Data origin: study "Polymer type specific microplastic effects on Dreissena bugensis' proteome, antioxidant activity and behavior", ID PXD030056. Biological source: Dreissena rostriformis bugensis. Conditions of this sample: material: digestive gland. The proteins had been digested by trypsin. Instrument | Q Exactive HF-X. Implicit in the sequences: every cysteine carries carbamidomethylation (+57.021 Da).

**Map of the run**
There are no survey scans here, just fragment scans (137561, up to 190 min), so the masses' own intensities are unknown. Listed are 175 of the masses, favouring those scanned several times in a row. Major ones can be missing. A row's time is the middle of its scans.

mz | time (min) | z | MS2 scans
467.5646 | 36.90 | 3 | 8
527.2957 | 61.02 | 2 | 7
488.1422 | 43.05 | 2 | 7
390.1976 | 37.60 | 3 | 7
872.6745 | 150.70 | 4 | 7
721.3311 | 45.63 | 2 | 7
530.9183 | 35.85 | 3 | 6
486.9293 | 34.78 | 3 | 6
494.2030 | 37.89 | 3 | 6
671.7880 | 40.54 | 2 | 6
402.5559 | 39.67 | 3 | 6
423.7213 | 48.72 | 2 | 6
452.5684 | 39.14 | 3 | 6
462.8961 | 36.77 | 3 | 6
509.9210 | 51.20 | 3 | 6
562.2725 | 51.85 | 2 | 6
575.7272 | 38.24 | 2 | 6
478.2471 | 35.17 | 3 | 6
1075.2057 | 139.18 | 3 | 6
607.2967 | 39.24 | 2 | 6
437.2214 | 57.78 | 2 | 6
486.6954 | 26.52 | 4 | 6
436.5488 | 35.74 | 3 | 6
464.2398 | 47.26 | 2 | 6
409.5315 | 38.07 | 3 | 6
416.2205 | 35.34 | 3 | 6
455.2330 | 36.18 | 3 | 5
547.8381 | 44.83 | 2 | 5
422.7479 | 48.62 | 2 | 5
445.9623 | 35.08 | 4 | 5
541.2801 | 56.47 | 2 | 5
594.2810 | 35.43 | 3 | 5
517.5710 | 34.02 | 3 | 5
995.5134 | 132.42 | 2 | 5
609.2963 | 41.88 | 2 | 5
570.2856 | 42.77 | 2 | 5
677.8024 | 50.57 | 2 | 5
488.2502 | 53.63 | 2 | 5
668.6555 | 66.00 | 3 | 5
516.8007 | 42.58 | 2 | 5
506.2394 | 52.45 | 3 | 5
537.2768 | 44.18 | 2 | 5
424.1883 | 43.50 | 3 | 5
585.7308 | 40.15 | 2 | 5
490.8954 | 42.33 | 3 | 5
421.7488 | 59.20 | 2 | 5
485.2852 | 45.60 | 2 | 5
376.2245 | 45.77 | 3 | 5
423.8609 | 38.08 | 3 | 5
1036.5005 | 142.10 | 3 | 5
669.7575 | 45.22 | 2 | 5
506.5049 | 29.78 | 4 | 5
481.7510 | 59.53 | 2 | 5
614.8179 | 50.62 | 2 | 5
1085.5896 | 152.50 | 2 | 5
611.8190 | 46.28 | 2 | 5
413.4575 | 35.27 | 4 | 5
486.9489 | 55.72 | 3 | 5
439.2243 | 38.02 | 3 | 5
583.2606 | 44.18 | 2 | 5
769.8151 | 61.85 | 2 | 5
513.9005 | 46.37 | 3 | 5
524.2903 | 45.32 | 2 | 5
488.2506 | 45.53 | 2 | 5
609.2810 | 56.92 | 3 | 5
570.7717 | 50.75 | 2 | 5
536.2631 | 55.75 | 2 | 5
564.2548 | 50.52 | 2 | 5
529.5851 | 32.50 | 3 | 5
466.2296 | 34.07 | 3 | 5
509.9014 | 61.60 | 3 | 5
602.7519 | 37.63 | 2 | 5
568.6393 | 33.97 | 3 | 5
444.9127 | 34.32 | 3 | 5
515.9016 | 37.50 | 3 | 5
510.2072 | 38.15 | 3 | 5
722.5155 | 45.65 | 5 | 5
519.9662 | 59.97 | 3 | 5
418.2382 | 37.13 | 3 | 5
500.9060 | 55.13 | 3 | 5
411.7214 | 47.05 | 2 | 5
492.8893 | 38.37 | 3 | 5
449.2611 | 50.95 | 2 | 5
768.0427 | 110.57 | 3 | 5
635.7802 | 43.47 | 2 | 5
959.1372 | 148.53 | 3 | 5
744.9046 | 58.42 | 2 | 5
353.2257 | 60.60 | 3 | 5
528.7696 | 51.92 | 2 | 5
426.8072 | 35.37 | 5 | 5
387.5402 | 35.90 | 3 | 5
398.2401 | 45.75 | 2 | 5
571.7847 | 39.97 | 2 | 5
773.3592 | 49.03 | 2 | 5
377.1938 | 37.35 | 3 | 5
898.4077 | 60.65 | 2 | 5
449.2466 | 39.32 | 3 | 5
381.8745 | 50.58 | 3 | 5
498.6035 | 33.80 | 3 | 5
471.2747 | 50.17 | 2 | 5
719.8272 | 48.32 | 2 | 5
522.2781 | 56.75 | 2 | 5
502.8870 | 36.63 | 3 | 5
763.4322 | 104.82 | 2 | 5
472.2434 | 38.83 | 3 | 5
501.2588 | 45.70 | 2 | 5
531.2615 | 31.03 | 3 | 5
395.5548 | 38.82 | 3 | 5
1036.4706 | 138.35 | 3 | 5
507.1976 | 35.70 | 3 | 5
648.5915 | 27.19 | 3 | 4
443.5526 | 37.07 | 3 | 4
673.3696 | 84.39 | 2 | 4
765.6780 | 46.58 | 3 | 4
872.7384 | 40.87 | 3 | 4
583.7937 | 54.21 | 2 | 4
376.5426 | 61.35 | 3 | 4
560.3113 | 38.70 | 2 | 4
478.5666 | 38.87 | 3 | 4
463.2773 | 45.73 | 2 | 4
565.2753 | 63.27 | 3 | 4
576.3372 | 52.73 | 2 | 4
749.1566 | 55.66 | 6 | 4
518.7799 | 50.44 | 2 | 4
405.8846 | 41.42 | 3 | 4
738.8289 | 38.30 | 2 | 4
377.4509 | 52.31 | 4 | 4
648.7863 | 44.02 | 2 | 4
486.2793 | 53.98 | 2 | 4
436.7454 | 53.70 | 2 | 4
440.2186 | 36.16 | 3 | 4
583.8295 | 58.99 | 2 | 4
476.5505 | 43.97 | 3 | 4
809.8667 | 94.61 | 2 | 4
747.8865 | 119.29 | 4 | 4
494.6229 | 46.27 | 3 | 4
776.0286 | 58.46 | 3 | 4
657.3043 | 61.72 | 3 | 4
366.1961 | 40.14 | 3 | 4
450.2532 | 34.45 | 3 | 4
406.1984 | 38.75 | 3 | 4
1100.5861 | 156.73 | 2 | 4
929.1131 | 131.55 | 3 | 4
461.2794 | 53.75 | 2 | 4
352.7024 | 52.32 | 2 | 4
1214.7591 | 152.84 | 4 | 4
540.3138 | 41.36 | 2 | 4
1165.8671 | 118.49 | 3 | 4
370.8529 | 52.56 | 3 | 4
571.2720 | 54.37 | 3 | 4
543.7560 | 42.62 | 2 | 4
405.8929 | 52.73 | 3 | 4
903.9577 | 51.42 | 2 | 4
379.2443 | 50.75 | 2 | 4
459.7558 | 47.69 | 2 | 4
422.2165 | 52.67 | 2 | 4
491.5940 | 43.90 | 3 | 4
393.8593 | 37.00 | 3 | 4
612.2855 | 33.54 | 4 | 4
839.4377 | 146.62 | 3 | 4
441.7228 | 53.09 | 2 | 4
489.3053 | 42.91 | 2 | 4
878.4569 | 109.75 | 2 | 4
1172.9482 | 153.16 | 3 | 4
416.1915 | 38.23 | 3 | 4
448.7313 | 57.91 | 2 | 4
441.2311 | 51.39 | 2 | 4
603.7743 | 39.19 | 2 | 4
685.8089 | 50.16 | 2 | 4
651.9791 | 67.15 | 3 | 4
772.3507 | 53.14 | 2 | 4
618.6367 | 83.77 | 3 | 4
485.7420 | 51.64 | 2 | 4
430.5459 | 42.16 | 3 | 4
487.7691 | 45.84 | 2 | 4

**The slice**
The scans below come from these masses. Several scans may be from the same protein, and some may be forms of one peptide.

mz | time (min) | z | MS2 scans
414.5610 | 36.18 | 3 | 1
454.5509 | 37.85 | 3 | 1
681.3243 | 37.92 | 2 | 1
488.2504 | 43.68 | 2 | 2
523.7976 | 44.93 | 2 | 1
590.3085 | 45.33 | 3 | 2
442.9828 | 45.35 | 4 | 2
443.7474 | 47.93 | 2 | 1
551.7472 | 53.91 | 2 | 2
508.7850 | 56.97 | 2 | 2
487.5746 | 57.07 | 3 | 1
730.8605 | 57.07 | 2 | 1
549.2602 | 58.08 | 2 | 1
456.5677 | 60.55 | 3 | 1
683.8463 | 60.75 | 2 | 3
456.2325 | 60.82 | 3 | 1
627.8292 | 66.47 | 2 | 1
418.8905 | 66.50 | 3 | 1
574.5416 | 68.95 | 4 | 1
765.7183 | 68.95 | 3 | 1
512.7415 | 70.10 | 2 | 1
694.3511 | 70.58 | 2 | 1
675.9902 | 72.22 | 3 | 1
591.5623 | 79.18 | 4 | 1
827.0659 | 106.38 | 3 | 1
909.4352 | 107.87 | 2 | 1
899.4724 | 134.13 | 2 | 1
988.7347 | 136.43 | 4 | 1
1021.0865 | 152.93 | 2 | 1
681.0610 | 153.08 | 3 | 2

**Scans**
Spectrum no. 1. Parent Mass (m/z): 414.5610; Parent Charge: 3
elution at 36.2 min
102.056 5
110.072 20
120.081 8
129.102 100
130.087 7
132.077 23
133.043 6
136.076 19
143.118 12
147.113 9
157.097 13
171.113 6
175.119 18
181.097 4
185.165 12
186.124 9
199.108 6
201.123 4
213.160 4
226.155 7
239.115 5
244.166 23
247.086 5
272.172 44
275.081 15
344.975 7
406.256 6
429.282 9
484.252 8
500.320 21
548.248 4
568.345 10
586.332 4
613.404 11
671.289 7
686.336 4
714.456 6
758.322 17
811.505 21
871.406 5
Top hit: NRCPTLAGKPK [90%]
Labelled peaks:
mz,ion
129.102,y1-H2O
244.166,y2
811.505,y8
500.320,y5
613.404,y6
568.345,int. PTLAGK
429.282,y4
147.113,y1
130.087,y1-NH3
226.155,y2-H2O
714.456,y7
406.256,y8 2+
133.043,C(cam) immonium

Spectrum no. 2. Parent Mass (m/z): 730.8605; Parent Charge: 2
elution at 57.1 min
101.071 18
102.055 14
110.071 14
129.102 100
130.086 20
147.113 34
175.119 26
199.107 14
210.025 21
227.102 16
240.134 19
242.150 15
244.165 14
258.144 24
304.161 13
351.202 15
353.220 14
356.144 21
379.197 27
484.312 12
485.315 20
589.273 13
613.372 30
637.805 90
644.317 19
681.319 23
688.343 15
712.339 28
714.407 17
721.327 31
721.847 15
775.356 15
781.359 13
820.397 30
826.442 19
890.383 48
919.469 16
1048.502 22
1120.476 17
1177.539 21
Top hit: VSPEEVVKCEER [90%]
Labelled peaks:
mz,ion
637.805,y10 2+
721.327,y5
820.397,y6
175.119,y1
681.319,y11 2+
1048.502,y8
356.144,int. PEE
1177.539,y9
919.469,y7
721.847,precursor-H2O 2+
102.055,E immonium
304.161,y2
589.273,y9 2+
Further peaks fit a co-eluting peptide: IRNEMMDTETEKTPLQQK (3+), giving y1 147.113, b5 644.317, b6 775.356, b7 890.383, b9 1120.476

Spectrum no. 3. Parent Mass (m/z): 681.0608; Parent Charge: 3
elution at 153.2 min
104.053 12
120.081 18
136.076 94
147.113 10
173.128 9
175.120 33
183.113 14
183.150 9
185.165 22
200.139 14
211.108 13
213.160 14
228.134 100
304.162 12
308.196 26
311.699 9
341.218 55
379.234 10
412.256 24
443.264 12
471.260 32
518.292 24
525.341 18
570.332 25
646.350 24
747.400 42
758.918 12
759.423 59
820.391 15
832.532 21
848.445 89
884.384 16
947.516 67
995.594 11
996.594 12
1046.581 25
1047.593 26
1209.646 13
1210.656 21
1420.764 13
Top hit: INLIAPPLYVVTTQTLER [99%]
Labelled peaks:
mz,ion
228.134,b2
136.076,Y immonium
848.445,y7
947.516,y8
341.218,b3
747.400,y6
175.120,y1
471.260,int. PPLY
1047.593,y9 iso1
308.196,int. PPL
570.332,int. PPLYV
1046.581,y9
412.256,int. NLIA
518.292,y4
646.350,y5
832.532,b8
525.341,b5
200.139,a2
1209.646,y10
211.108,b2-NH3
996.594,b9 iso1
304.162,y2
758.918,y13 2+
995.594,b9
379.234,int. IAPP

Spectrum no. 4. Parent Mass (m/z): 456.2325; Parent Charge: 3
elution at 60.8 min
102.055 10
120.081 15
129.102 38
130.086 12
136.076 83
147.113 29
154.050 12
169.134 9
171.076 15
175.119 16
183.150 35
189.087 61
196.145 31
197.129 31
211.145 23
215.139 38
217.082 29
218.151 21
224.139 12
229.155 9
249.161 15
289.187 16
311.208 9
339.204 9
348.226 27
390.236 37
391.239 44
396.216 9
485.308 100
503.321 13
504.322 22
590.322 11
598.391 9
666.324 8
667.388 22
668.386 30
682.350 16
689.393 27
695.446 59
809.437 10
Top hit: NDSQLEELYKK [60%]
Labelled peaks:
mz,ion
136.076,Y immonium
129.102,y1-H2O
147.113,y1
130.086,y1-NH3
102.055,E immonium
809.437,y6
396.216,y6-H2O 2+

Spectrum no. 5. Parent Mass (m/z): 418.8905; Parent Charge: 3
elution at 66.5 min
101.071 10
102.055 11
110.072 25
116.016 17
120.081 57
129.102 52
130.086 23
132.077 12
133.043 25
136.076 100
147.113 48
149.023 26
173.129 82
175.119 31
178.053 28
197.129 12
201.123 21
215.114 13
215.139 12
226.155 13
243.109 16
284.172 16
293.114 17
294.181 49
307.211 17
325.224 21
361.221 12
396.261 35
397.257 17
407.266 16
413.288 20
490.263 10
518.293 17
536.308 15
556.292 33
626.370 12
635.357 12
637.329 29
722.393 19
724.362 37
Top hit: KPVACYEIFK [99%]
Labelled peaks:
mz,ion
136.076,Y immonium
120.081,F immonium
129.102,y1-H2O
294.181,y2
147.113,y1
396.261,b4
556.292,b5
133.043,C(cam) immonium
130.086,y1-NH3
325.224,b3
518.293,y4-H2O
293.114,int. YE
307.211,b3-H2O
407.266,y3
536.308,y4
226.155,b2
197.129,int. PV
102.055,E immonium

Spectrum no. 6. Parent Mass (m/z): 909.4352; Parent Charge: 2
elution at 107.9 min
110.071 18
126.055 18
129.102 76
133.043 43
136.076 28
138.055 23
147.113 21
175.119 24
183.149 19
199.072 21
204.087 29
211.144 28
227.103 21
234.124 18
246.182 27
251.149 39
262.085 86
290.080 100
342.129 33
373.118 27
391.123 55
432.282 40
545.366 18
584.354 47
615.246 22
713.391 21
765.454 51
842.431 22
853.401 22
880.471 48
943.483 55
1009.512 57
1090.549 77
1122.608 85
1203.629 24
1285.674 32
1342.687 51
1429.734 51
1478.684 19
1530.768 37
Top hit: LPEDCLFTEEPQIAR [99%]
Labelled peaks:
mz,ion
1090.549,y9
943.483,y8
584.354,y5
133.043,C(cam) immonium
342.129,int. PED
211.144,b2
175.119,y1
1203.629,y10
615.246,b5
842.431,y7
713.391,y6
183.149,a2
1478.684,y12

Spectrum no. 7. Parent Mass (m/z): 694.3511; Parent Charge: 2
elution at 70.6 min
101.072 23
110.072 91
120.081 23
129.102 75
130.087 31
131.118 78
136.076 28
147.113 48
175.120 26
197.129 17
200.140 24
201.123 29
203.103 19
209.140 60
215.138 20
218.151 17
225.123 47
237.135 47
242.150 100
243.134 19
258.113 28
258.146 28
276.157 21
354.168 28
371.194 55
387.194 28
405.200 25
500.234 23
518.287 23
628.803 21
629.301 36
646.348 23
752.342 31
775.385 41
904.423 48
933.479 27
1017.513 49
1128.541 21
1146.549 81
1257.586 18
Top hit: no confident match

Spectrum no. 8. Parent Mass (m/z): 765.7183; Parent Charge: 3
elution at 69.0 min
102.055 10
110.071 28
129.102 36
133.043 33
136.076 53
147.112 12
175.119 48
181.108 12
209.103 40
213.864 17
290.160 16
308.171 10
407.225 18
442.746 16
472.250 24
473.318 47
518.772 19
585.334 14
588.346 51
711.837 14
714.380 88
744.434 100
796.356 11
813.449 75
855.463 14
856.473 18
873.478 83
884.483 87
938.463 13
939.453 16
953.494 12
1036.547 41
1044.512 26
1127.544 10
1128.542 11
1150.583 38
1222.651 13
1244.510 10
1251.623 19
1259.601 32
Top hit: IRSDIEVACTNYEGVDAVKR [99%]
Labelled peaks:
mz,ion
744.434,y7
714.380,b6
884.483,b8
873.478,y8
813.449,b7
136.076,Y immonium
588.346,y5
175.119,y1
473.318,y4
1036.547,y9
1150.583,y10
133.043,C(cam) immonium
1259.601,b11
1044.512,b9
472.250,b4
1251.623,y11
518.772,y9 2+
407.225,b7 2+
442.746,b8 2+
711.837,b12 2+
585.334,b5
855.463,y8-H2O
796.356,b14-NH3 2+
1128.542,b10-NH3
1127.544,b10-H2O
102.055,E immonium

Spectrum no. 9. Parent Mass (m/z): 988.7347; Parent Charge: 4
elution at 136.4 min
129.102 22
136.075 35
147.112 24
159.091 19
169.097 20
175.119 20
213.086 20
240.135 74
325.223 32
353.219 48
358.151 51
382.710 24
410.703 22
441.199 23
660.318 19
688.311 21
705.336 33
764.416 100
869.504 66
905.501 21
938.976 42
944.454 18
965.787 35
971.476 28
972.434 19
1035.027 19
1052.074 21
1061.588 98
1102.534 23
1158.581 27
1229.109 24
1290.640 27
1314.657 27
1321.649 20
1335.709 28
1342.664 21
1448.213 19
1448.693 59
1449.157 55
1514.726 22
Top hit: GWNIYAPAALPDLDGDDVNDIVISHGGDPTVPANVHAR [90%]
Labelled peaks:
mz,ion
764.416,y7
1061.588,y10
240.135,int. APA
358.151,b3
353.219,int. PAAL
965.787,y28 3+
136.075,Y immonium
705.336,b6
1158.581,y11-H2O
1290.640,y13
382.710,y7 2+
441.199,int. PDLD
1514.726,y15
688.311,b6-NH3
169.097,int. AP
175.119,y1
213.086,int. PD
159.091,W immonium
1035.027,y20 2+
1448.213,y28 2+
944.454,b9

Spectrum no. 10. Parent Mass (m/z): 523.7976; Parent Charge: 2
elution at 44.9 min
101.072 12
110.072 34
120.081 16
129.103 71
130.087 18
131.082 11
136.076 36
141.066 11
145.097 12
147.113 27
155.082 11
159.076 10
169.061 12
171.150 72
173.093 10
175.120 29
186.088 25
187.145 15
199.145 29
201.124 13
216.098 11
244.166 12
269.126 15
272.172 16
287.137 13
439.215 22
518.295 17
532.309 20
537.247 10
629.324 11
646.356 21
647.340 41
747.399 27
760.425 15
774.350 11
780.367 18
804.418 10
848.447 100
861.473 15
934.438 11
Compared with scan 3, this peptide measures about 994.58 Da lighter. Recurring here: scan 3's y1, y4, y5, y6 and y7.
Top hit: VVTTQTLER [99%]
Labelled peaks:
mz,ion
848.447,y7
171.150,a2
175.120,y1
199.145,b2
747.399,y6
646.356,y5
518.295,y4
287.137,y2-NH3
101.072,Q immonium
629.324,y5-NH3

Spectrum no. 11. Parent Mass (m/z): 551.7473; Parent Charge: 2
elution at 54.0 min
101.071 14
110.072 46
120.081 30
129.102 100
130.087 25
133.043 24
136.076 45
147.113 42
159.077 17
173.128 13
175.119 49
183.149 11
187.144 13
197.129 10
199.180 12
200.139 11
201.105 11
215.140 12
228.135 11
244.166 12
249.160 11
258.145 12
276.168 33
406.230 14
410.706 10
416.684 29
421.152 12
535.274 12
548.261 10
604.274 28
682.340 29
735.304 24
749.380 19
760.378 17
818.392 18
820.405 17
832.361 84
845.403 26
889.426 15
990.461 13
Top hit: CPYFETSAK [99%]
Labelled peaks:
mz,ion
129.102,y1-H2O
136.076,Y immonium
147.113,y1
120.081,F immonium
682.340,y6
845.403,y7
130.087,y1-NH3
133.043,a1
406.230,y4
535.274,y5
421.152,b3
200.139,y2-H2O

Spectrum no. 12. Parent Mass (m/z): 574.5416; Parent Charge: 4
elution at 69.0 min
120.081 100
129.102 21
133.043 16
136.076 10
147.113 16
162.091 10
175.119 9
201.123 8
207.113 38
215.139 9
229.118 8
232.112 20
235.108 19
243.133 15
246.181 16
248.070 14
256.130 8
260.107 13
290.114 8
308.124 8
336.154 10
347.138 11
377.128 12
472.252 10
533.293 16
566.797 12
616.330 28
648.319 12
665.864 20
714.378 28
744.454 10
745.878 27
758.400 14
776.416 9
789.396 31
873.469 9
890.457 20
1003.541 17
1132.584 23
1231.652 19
The same neutral mass as scan 8, at another charge and at about the same time. Shared peaks include that scan's b4, b6, y1 and y8.
Top hit: IRSDIEVACTNYEGVDAVKR [60%]
Labelled peaks:
mz,ion
714.378,b6
1132.584,y10-H2O
133.043,C(cam) immonium
566.797,y10-H2O 2+
472.252,b4
136.076,Y immonium
175.119,y1
873.469,y8

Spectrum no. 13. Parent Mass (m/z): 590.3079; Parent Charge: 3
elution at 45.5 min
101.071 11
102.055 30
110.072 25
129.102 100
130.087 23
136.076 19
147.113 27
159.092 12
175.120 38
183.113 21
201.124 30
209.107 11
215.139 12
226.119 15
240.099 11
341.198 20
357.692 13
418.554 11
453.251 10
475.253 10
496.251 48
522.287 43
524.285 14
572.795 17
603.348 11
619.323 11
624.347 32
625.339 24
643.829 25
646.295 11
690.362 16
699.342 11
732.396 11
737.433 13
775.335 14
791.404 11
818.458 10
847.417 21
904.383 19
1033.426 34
Top hit: TTLHATPSLDEKDNVK [99%]
Labelled peaks:
mz,ion
129.102,y1-H2O
102.055,E immonium
147.113,y1
110.072,H immonium
625.339,b6
130.087,y1-NH3
847.417,y7
572.795,y10 2+
524.285,b5
357.692,y6-H2O 2+
603.348,y5
732.396,y6
791.404,b8-H2O
453.251,b4
475.253,y4

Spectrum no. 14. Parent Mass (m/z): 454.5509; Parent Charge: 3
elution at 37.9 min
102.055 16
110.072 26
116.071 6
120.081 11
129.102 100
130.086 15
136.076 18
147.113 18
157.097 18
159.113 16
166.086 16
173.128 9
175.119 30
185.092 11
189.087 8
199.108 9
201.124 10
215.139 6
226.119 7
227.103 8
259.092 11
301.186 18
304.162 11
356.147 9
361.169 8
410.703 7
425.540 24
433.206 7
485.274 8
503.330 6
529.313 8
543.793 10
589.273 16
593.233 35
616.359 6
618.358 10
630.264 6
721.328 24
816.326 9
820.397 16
Compared with scan 2, this peptide measures about 99.08 Da lighter. Shared peaks include that scan's y1, y2, y5, y6 and y9 2+.
Top hit: SPEEVVKCEER [99%]
Labelled peaks:
mz,ion
593.233,y4
175.119,y1
425.540,y10 3+
721.328,y5
157.097,a2
102.055,E immonium
820.397,y6
589.273,y9 2+
304.162,y2
185.092,b2
356.147,int. PEE
361.169,y5 2+
433.206,y3
410.703,y6 2+

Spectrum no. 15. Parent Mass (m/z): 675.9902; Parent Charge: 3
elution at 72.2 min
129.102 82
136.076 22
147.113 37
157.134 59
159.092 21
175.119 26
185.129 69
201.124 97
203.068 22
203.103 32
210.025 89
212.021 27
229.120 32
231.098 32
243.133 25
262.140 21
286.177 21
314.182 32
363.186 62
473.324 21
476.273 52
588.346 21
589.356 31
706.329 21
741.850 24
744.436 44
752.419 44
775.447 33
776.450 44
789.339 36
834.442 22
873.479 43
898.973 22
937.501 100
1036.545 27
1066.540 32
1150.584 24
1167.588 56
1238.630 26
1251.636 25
Relative to scan 8, this peptide measures about 269.18 Da lighter. Shared peaks include scan 8's y1, y4, y5, y7, y8, y9, y10 and y11. Moved by the same mass: that scan's b4 to 203.068 (b2 here).
Top hit: SDIEVACTNYEGVDAVKR [99%]
Labelled peaks:
mz,ion
744.436,y7
873.479,y8
1036.545,y9
175.119,y1
1251.636,y11
1150.584,y10
741.850,y13 2+
203.068,b2
136.076,Y immonium
706.329,y12 2+
588.346,y5
473.324,y4

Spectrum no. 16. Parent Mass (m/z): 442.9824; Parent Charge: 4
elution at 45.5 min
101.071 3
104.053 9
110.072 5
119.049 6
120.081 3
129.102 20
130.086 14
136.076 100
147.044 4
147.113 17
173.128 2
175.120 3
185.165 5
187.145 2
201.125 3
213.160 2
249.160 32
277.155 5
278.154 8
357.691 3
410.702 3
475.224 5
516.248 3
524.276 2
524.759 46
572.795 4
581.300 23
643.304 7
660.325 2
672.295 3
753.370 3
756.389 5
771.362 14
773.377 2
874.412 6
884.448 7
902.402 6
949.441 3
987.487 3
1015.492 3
The same neutral mass as scan 13, in a different charge state and at about the same time. Shared peaks include that scan's b5, y1 and y10 2+.
Top hit: TTLHATPSLDEKDNVK [60%]
Labelled peaks:
mz,ion
129.102,y1-H2O
147.113,y1
130.086,y1-NH3
110.072,H immonium
572.795,y10 2+
357.691,y6-H2O 2+
753.370,b14-H2O 2+
524.276,b5

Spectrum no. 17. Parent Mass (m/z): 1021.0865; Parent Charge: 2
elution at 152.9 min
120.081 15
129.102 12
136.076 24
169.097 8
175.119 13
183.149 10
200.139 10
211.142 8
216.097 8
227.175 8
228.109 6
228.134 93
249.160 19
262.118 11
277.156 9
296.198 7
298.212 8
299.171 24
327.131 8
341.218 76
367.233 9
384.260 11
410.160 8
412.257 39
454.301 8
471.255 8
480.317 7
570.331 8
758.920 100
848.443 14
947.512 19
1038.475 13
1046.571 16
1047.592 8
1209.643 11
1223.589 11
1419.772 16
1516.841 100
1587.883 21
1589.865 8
Same neutral mass as scan 3, in a different charge state and at about the same time. The peaks in common include that scan's b2, b3, y1, y7, y8, y9, y10 and y13 2+.
Top hit: INLIAPPLYVVTTQTLER [99%]
Labelled peaks:
mz,ion
758.920,y13 2+
1516.841,y13
228.134,b2
341.218,b3
412.257,int. NLIA
136.076,Y immonium
1587.883,y14
249.160,int. LY-CO
947.512,y8
1046.571,y9
1419.772,y12
848.443,y7
175.119,y1
1209.643,y10
183.149,int. PL-CO
200.139,a2
277.156,int. LY
169.097,int. AP
227.175,int. LI
211.142,int. PL
454.301,b4
471.255,int. PPLY
570.331,int. PPLYV
298.212,int. LIA

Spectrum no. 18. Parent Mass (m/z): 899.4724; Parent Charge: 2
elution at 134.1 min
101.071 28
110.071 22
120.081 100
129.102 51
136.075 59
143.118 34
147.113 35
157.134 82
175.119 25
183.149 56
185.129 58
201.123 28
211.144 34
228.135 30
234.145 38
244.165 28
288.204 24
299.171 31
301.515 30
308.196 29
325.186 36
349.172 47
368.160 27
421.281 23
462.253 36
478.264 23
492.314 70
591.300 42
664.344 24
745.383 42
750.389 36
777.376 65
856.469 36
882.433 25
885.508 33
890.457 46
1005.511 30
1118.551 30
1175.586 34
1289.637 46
Top hit: AINPLNGEVLWELDSK [99%]
Labelled peaks:
mz,ion
157.134,a2
777.376,y6
185.129,b2
129.102,y1-H2O
349.172,y3
1289.637,y11
890.457,y7
591.300,y5
234.145,y2
750.389,y13 2+
325.186,int. INP
462.253,y4
147.113,y1
1175.586,y10
299.171,b3

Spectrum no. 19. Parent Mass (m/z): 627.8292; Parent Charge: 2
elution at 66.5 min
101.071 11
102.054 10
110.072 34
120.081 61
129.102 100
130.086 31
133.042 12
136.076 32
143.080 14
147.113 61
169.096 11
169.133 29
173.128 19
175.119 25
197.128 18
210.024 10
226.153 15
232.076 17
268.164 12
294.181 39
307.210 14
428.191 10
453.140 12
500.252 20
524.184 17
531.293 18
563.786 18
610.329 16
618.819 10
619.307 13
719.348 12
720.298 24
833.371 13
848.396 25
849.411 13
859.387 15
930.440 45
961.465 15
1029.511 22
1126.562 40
Same neutral mass as scan 5, at another charge and at about the same time. Recurring here: scan 5's b2, y1 and y2.
Top hit: KPVACYEIFK [99%]
Labelled peaks:
mz,ion
129.102,y1-H2O
120.081,F immonium
147.113,y1
930.440,y7
1126.562,y9
294.181,y2
136.076,Y immonium
130.086,y1-NH3
169.133,int. PV-CO
848.396,b7
720.298,int. PVACYE
1029.511,y8
197.128,int. PV
563.786,y9 2+
232.076,int. AC
524.184,int. ACYE
859.387,y6
961.465,b8
226.153,b2
307.210,b3-H2O
619.307,precursor-NH3 2+
719.348,b6
133.042,C(cam) immonium
268.164,int. PVA
102.054,E immonium
618.819,precursor-H2O 2+

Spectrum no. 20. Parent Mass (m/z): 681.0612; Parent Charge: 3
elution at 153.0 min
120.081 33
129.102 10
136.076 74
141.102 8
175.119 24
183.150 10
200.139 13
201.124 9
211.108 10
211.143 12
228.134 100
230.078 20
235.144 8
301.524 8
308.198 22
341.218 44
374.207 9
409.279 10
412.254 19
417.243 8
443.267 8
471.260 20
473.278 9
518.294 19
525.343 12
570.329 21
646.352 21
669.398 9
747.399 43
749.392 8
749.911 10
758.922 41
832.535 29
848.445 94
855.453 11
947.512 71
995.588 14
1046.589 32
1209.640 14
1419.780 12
The same precursor as scan 3 and at about the same time. The peaks in common include scan 3's y4, y5, y6, y7, y8, y9, y10 and y13 2+.
Top hit: INLIAPPLYVVTTQTLER [98%]
Labelled peaks:
mz,ion
228.134,b2
848.445,y7
136.076,Y immonium
947.512,y8
341.218,b3
747.399,y6
758.922,y13 2+
1046.589,y9
832.535,b8
175.119,y1
308.198,int. PPL
646.352,y5
570.329,int. PPLYV
471.260,int. PPLY
412.254,int. NLIA
518.294,y4
1209.640,y10
995.588,b9
200.139,a2
525.343,b5
211.143,int. PL
1419.780,y12
749.911,y13-H2O 2+
183.150,int. PL-CO
211.108,b2-NH3
473.278,int. PLYV
669.398,int. PPLYVV
374.207,y6 2+
201.124,int. VT
417.243,y3

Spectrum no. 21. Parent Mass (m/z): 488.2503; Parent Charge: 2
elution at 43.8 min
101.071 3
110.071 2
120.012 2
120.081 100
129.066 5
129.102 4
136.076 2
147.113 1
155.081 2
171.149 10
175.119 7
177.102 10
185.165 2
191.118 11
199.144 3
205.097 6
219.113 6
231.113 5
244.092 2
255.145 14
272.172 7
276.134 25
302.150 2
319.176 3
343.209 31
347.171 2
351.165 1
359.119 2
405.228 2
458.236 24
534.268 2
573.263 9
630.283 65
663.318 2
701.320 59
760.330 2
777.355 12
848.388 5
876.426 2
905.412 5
Top hit: VVNEEMVR [90%]
Labelled peaks:
mz,ion
777.355,y6
171.149,a2
175.119,y1
199.144,b2
534.268,y4
663.318,y5
760.330,y6-NH3
876.426,y7
405.228,y3

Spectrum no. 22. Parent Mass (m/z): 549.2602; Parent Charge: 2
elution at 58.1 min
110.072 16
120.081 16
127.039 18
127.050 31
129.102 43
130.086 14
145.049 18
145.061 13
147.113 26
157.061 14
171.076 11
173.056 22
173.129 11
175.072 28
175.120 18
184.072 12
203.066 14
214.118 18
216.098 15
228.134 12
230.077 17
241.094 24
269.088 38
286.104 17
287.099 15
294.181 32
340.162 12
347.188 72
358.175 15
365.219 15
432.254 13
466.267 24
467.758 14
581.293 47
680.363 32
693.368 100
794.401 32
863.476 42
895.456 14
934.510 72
Top hit: DSTNVDTAFK [99%]
Labelled peaks:
mz,ion
581.293,y5
129.102,y1-H2O
680.363,y6
794.401,y7
294.181,y2
175.072,a2
147.113,y1
466.267,y4
286.104,b3-H2O
120.081,F immonium
365.219,y3
895.456,y8
130.086,y1-NH3
203.066,b2

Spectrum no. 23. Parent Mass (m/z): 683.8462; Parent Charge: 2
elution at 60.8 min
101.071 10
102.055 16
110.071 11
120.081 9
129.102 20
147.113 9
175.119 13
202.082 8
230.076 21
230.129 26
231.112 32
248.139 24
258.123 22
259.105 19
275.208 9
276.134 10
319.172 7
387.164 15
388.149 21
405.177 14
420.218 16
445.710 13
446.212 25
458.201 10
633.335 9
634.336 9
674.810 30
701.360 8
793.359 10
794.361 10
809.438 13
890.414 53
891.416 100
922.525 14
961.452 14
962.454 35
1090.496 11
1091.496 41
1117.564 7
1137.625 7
Top hit: NDSQLEELYKK [90%]
Labelled peaks:
mz,ion
230.076,b2
129.102,y1-H2O
102.055,E immonium
922.525,y7
809.438,y6
101.071,Q immonium
147.113,y1
275.208,y2
202.082,a2
1137.625,y9

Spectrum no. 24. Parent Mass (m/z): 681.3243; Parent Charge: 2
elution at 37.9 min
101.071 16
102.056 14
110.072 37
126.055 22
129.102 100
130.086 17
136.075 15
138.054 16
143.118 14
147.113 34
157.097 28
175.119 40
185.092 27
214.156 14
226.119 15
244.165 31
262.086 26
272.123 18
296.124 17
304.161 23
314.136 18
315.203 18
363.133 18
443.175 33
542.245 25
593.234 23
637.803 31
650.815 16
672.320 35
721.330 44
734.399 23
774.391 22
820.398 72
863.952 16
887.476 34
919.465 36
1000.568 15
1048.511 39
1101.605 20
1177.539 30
Same neutral mass as scan 14, at another charge and at about the same time. The peaks in common include that scan's b2, y1, y2, y4, y5 and y6.
Top hit: SPEEVVKCEER [99%]
Labelled peaks:
mz,ion
820.398,y6
721.330,y5
175.119,y1
1048.511,y8
919.465,y7
672.320,precursor-H2O 2+
443.175,b4
637.803,y10 2+
157.097,a2
185.092,b2
542.245,b5
304.161,y2
593.234,y4
314.136,b3
296.124,b3-H2O
102.056,E immonium

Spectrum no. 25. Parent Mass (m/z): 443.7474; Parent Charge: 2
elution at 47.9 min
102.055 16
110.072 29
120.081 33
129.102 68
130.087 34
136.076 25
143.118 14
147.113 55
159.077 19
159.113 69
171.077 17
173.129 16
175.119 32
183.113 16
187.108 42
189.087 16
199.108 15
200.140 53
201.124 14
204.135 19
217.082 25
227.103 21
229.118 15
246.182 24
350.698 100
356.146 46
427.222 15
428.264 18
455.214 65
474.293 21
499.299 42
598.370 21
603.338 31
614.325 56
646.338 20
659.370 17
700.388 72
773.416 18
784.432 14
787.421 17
Top hit: VSPEEVVK [99%]
Labelled peaks:
mz,ion
350.698,y6 2+
700.388,y6
159.113,a2
129.102,y1-H2O
455.214,int. PEEV
147.113,y1
356.146,int. PEE
187.108,b2
130.087,y1-NH3
603.338,y5
246.182,y2
474.293,y4
787.421,y7
102.055,E immonium

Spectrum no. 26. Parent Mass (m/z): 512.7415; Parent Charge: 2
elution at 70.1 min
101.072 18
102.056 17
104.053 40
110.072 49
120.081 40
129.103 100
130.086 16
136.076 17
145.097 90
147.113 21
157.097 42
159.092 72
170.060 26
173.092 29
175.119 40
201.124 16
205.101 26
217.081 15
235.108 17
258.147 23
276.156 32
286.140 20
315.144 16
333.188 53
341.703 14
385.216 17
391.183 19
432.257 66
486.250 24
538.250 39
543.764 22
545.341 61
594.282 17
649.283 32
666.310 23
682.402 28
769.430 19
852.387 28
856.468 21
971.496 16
Top hit: TAWQFDEK [99%]
Labelled peaks:
mz,ion
129.103,y1-H2O
145.097,a2
159.092,W immonium
120.081,F immonium
538.250,y4
649.283,y5-NH3
276.156,y2
173.092,b2
852.387,y6
666.310,y5
258.147,y2-H2O
147.113,y1
391.183,y3
101.072,Q immonium
102.056,E immonium
130.086,y1-NH3

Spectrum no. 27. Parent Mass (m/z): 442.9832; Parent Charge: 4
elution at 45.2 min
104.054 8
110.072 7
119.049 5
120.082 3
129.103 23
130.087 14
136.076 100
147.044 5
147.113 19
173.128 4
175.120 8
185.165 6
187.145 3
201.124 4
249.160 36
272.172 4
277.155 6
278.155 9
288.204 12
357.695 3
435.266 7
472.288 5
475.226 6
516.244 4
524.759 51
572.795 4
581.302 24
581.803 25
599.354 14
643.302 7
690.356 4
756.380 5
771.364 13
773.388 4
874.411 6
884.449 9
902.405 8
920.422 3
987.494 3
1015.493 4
Top hit: TTLHATPSLDEKDNVK [60%]
Labelled peaks:
mz,ion
129.103,y1-H2O
147.113,y1
130.087,y1-NH3
110.072,H immonium
572.795,y10 2+
357.695,y6-H2O 2+

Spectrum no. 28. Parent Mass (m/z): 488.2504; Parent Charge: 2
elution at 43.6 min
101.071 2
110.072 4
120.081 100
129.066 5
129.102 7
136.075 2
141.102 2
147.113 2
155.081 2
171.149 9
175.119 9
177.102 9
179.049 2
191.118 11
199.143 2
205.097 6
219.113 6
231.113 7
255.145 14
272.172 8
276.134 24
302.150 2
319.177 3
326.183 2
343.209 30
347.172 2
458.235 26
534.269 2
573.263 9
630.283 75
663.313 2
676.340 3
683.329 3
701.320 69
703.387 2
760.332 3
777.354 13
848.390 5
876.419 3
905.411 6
Same precursor as scan 21 and at about the same time. Shared peaks include that scan's b2, y1, y4, y5, y6 and y7.
Top hit: VVNEEMVR [90%]
Labelled peaks:
mz,ion
777.354,y6
171.149,a2
175.119,y1
876.419,y7
760.332,y6-NH3
199.143,b2
663.313,y5
534.269,y4

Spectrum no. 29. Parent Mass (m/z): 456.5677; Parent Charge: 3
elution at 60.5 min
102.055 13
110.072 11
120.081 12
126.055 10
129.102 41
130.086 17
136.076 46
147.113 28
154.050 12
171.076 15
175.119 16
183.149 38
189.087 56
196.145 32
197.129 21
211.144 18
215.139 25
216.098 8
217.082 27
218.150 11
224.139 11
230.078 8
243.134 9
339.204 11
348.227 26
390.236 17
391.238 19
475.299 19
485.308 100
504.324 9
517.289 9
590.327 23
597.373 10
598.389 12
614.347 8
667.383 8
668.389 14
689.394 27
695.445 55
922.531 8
Top hit: NDSQLEELYKK via the M+1 peak [65%]
Labelled peaks:
mz,ion
136.076,Y immonium
129.102,y1-H2O
147.113,y1
130.086,y1-NH3
102.055,E immonium
517.289,y8-NH3 2+
230.078,b2
922.531,y7

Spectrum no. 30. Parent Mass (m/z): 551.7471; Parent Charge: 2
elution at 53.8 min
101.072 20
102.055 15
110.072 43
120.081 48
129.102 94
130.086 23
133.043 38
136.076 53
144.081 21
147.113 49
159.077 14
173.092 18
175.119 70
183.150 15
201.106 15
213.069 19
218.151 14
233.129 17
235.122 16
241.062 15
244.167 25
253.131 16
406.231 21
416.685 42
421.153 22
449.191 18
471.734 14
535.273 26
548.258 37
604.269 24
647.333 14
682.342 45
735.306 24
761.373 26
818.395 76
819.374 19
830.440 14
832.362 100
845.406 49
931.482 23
The same precursor as scan 11 and at about the same time. The peaks in common include scan 11's b3, y1, y4, y5, y6 and y7.
Top hit: CPYFETSAK [99%]
Labelled peaks:
mz,ion
129.102,y1-H2O
136.076,Y immonium
147.113,y1
845.406,y7
120.081,F immonium
682.342,y6
133.043,a1
535.273,y5
130.086,y1-NH3
421.153,b3
406.231,y4
102.055,E immonium
471.734,y8 2+
218.151,y2

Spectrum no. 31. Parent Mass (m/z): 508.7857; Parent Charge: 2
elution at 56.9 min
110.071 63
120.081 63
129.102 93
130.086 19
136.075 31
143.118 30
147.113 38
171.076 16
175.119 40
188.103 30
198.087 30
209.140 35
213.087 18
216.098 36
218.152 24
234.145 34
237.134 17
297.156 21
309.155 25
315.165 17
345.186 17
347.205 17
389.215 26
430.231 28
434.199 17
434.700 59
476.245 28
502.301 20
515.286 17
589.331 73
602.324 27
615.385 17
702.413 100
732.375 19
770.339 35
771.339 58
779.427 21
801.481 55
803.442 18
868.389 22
Top hit: NTVISVQQK [80%]
Labelled peaks:
mz,ion
702.413,y6
129.102,y1-H2O
589.331,y5
801.481,y7
147.113,y1
216.098,b2
188.103,a2
198.087,b2-H2O
297.156,b3-H2O
502.301,y4
130.086,y1-NH3
515.286,b5
315.165,b3

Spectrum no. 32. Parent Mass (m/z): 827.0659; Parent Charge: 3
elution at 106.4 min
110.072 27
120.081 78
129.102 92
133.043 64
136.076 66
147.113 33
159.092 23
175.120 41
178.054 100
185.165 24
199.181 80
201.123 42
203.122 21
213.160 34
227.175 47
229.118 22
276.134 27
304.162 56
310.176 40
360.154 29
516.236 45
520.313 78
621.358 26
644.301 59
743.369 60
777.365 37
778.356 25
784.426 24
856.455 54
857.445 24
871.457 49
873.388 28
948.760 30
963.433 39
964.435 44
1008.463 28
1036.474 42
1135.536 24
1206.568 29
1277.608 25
Top hit: EVELDTPTKDSFCVLVQPDER via the M+2 peak [90%]
Labelled peaks:
mz,ion
120.081,F immonium
133.043,C(cam) immonium
743.369,y6
644.301,y5
304.162,y2
856.455,y7
516.236,y4
201.123,a2
175.120,y1
229.118,b2

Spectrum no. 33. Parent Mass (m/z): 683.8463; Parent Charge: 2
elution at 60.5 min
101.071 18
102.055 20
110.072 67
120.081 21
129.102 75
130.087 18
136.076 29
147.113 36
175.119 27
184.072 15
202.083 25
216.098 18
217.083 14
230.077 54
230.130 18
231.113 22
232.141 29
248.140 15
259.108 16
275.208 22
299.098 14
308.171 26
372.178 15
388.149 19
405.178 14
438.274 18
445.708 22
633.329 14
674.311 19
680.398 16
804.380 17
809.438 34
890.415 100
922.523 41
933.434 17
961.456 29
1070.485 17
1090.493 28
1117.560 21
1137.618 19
The same precursor as scan 23 and at about the same time. Recurring here: that scan's b2, y1, y2, y6, y7 and y9.
Top hit: NDSQLEELYKK [99%]
Labelled peaks:
mz,ion
129.102,y1-H2O
230.077,b2
922.523,y7
147.113,y1
809.438,y6
136.076,Y immonium
202.083,a2
275.208,y2
102.055,E immonium
1137.618,y9
101.071,Q immonium
130.087,y1-NH3
438.274,y3
680.398,y5
372.178,int. LEE
299.098,b3-H2O

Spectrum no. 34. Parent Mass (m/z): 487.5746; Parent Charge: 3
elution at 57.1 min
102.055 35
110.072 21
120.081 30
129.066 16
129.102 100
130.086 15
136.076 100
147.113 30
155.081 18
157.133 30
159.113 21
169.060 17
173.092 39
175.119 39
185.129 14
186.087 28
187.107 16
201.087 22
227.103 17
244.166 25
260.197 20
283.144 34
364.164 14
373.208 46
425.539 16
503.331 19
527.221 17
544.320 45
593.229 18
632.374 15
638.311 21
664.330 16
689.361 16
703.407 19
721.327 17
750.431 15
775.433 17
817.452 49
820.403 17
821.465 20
The same neutral mass as scan 2, at another charge and at about the same time. Shared peaks include that scan's y1, y5 and y6.
Top hit: VSPEEVVKCEER [90%]
Labelled peaks:
mz,ion
175.119,y1
102.055,E immonium
159.113,a2
593.229,y4
721.327,y5
820.403,y6
187.107,b2
425.539,y10 3+

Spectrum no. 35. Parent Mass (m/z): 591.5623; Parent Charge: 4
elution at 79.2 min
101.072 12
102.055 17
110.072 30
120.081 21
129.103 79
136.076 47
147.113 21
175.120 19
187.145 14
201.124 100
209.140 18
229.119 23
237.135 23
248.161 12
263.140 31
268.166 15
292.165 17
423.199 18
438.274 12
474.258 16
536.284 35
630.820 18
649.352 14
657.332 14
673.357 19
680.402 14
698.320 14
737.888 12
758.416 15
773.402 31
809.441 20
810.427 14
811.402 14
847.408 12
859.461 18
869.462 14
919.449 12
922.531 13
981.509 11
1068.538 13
Against scan 33, this peptide measures about 996.54 Da heavier. The peaks in common include scan 33's y1, y3, y5, y6 and y7.
Top hit: HVGELLGYKNDSQLEELYKK [99%]
Labelled peaks:
mz,ion
129.103,y1-H2O
136.076,Y immonium
536.284,b5
110.072,H immonium
237.135,b2
147.113,y1
809.441,y6
423.199,b4
209.140,a2
102.055,E immonium
680.402,y5
869.462,b8
657.332,b12 2+
922.531,y7
101.072,Q immonium
438.274,y3

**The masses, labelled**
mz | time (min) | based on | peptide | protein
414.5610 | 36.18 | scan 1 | NRCPTLAGKPK | Caspase-8 (A0A9D4DGD4)
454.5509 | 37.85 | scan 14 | SPEEVVKCEER | Eukaryotic translation initiation factor 2 subunit 1 (A0A9D4R116)
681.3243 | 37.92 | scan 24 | SPEEVVKCEER | Eukaryotic translation initiation factor 2 subunit 1 (A0A9D4R116)
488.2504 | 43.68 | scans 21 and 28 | VVNEEMVR | small monomeric GTPase (A0A9D4K550)
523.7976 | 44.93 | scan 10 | VVTTQTLER | Eukaryotic translation initiation factor 2 subunit 1 (A0A9D4R116)
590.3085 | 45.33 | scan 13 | TTLHATPSLDEKDNVK | Caspase-8 (A0A9D4DGD4)
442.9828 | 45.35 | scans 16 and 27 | TTLHATPSLDEKDNVK (uncertain) | Caspase-8 (A0A9D4DGD4), if the peptide is right
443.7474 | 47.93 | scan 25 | VSPEEVVK | Eukaryotic translation initiation factor 2 subunit 1 (A0A9D4R116)
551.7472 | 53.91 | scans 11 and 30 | CPYFETSAK | small monomeric GTPase (A0A9D4K550)
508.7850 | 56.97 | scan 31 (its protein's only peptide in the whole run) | NTVISVQQK (uncertain) | AIG1-type G domain-containing protein (A0A9D4F7Q2), if the peptide is right (rests on one peptide)
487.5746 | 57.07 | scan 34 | VSPEEVVKCEER | Eukaryotic translation initiation factor 2 subunit 1 (A0A9D4R116)
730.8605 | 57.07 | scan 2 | VSPEEVVKCEER | Eukaryotic translation initiation factor 2 subunit 1 (A0A9D4R116)
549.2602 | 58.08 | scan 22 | DSTNVDTAFK | small monomeric GTPase (A0A9D4K550)
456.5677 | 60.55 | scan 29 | NDSQLEELYKK via the M+1 peak (uncertain) | Eukaryotic translation initiation factor 2 subunit 1 (A0A9D4R116), if the peptide is right
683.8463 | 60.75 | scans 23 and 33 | NDSQLEELYKK | Eukaryotic translation initiation factor 2 subunit 1 (A0A9D4R116)
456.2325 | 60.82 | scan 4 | NDSQLEELYKK (uncertain) | Eukaryotic translation initiation factor 2 subunit 1 (A0A9D4R116), if the peptide is right
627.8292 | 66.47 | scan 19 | KPVACYEIFK | Eukaryotic translation initiation factor 2 subunit 1 (A0A9D4R116)
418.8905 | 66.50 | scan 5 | KPVACYEIFK | Eukaryotic translation initiation factor 2 subunit 1 (A0A9D4R116)
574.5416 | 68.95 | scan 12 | IRSDIEVACTNYEGVDAVKR (uncertain) | Eukaryotic translation initiation factor 2 subunit 1 (A0A9D4R116), if the peptide is right
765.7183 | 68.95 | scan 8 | IRSDIEVACTNYEGVDAVKR | Eukaryotic translation initiation factor 2 subunit 1 (A0A9D4R116)
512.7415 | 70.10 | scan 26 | TAWQFDEK | Eukaryotic translation initiation factor 2 subunit 1 (A0A9D4R116)
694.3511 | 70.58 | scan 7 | unknown | -
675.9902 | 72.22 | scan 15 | SDIEVACTNYEGVDAVKR | Eukaryotic translation initiation factor 2 subunit 1 (A0A9D4R116)
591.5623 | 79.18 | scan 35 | HVGELLGYKNDSQLEELYKK | Eukaryotic translation initiation factor 2 subunit 1 (A0A9D4R116)
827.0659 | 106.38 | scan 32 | EVELDTPTKDSFCVLVQPDER via the M+2 peak | FAM234A/B beta-propeller domain-containing protein (A0A9D4N9T1)
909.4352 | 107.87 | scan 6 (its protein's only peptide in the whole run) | LPEDCLFTEEPQIAR | IC97/Casc1 N-terminal domain-containing protein (A0A9D4RQ46) (rests on one peptide)
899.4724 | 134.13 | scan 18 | AINPLNGEVLWELDSK | FAM234A/B beta-propeller domain-containing protein (A0A9D4N9T1)
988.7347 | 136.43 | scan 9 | GWNIYAPAALPDLDGDDVNDIVISHGGDPTVPANVHAR | FAM234A/B beta-propeller domain-containing protein (A0A9D4N9T1)
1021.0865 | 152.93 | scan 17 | INLIAPPLYVVTTQTLER | Eukaryotic translation initiation factor 2 subunit 1 (A0A9D4R116)
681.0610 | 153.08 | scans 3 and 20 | INLIAPPLYVVTTQTLER | Eukaryotic translation initiation factor 2 subunit 1 (A0A9D4R116)

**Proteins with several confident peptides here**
- Scans 1 and 13: 2 peptides of Caspase-8 (DPMN_182807, A0A9D4DGD4, Dreissena polymorpha). These scans cover residues 156-166 and 336-351 of its 780 residues. Scans 16 and 27 may belong here too.
- Scans 2, 3, 5, 8, 10, 14, 15, 17, 19, 20, 23, 24, 25, 26, 33, 34 and 35: 11 peptides of Eukaryotic translation initiation factor 2 subunit 1 (DPMN_091790, A0A9D4R116, Dreissena polymorpha). These scans cover residues 9-20, 33-60, 63-72, 109-128 and 145-162 of its 248 residues. Scans 4, 12 and 29 may belong here too.
- Scans 9, 18 and 32: 3 peptides of FAM234A/B beta-propeller domain-containing protein (DPMN_014522, A0A9D4N9T1, Dreissena polymorpha). These scans cover residues 244-259, 264-301 and 675-695 of its 798 residues.
- Scans 11, 21, 22, 28 and 30: 3 peptides of small monomeric GTPase (DPMN_106531, A0A9D4K550, Dreissena polymorpha). These scans cover residues 149-156 and 165-183 of its 220 residues.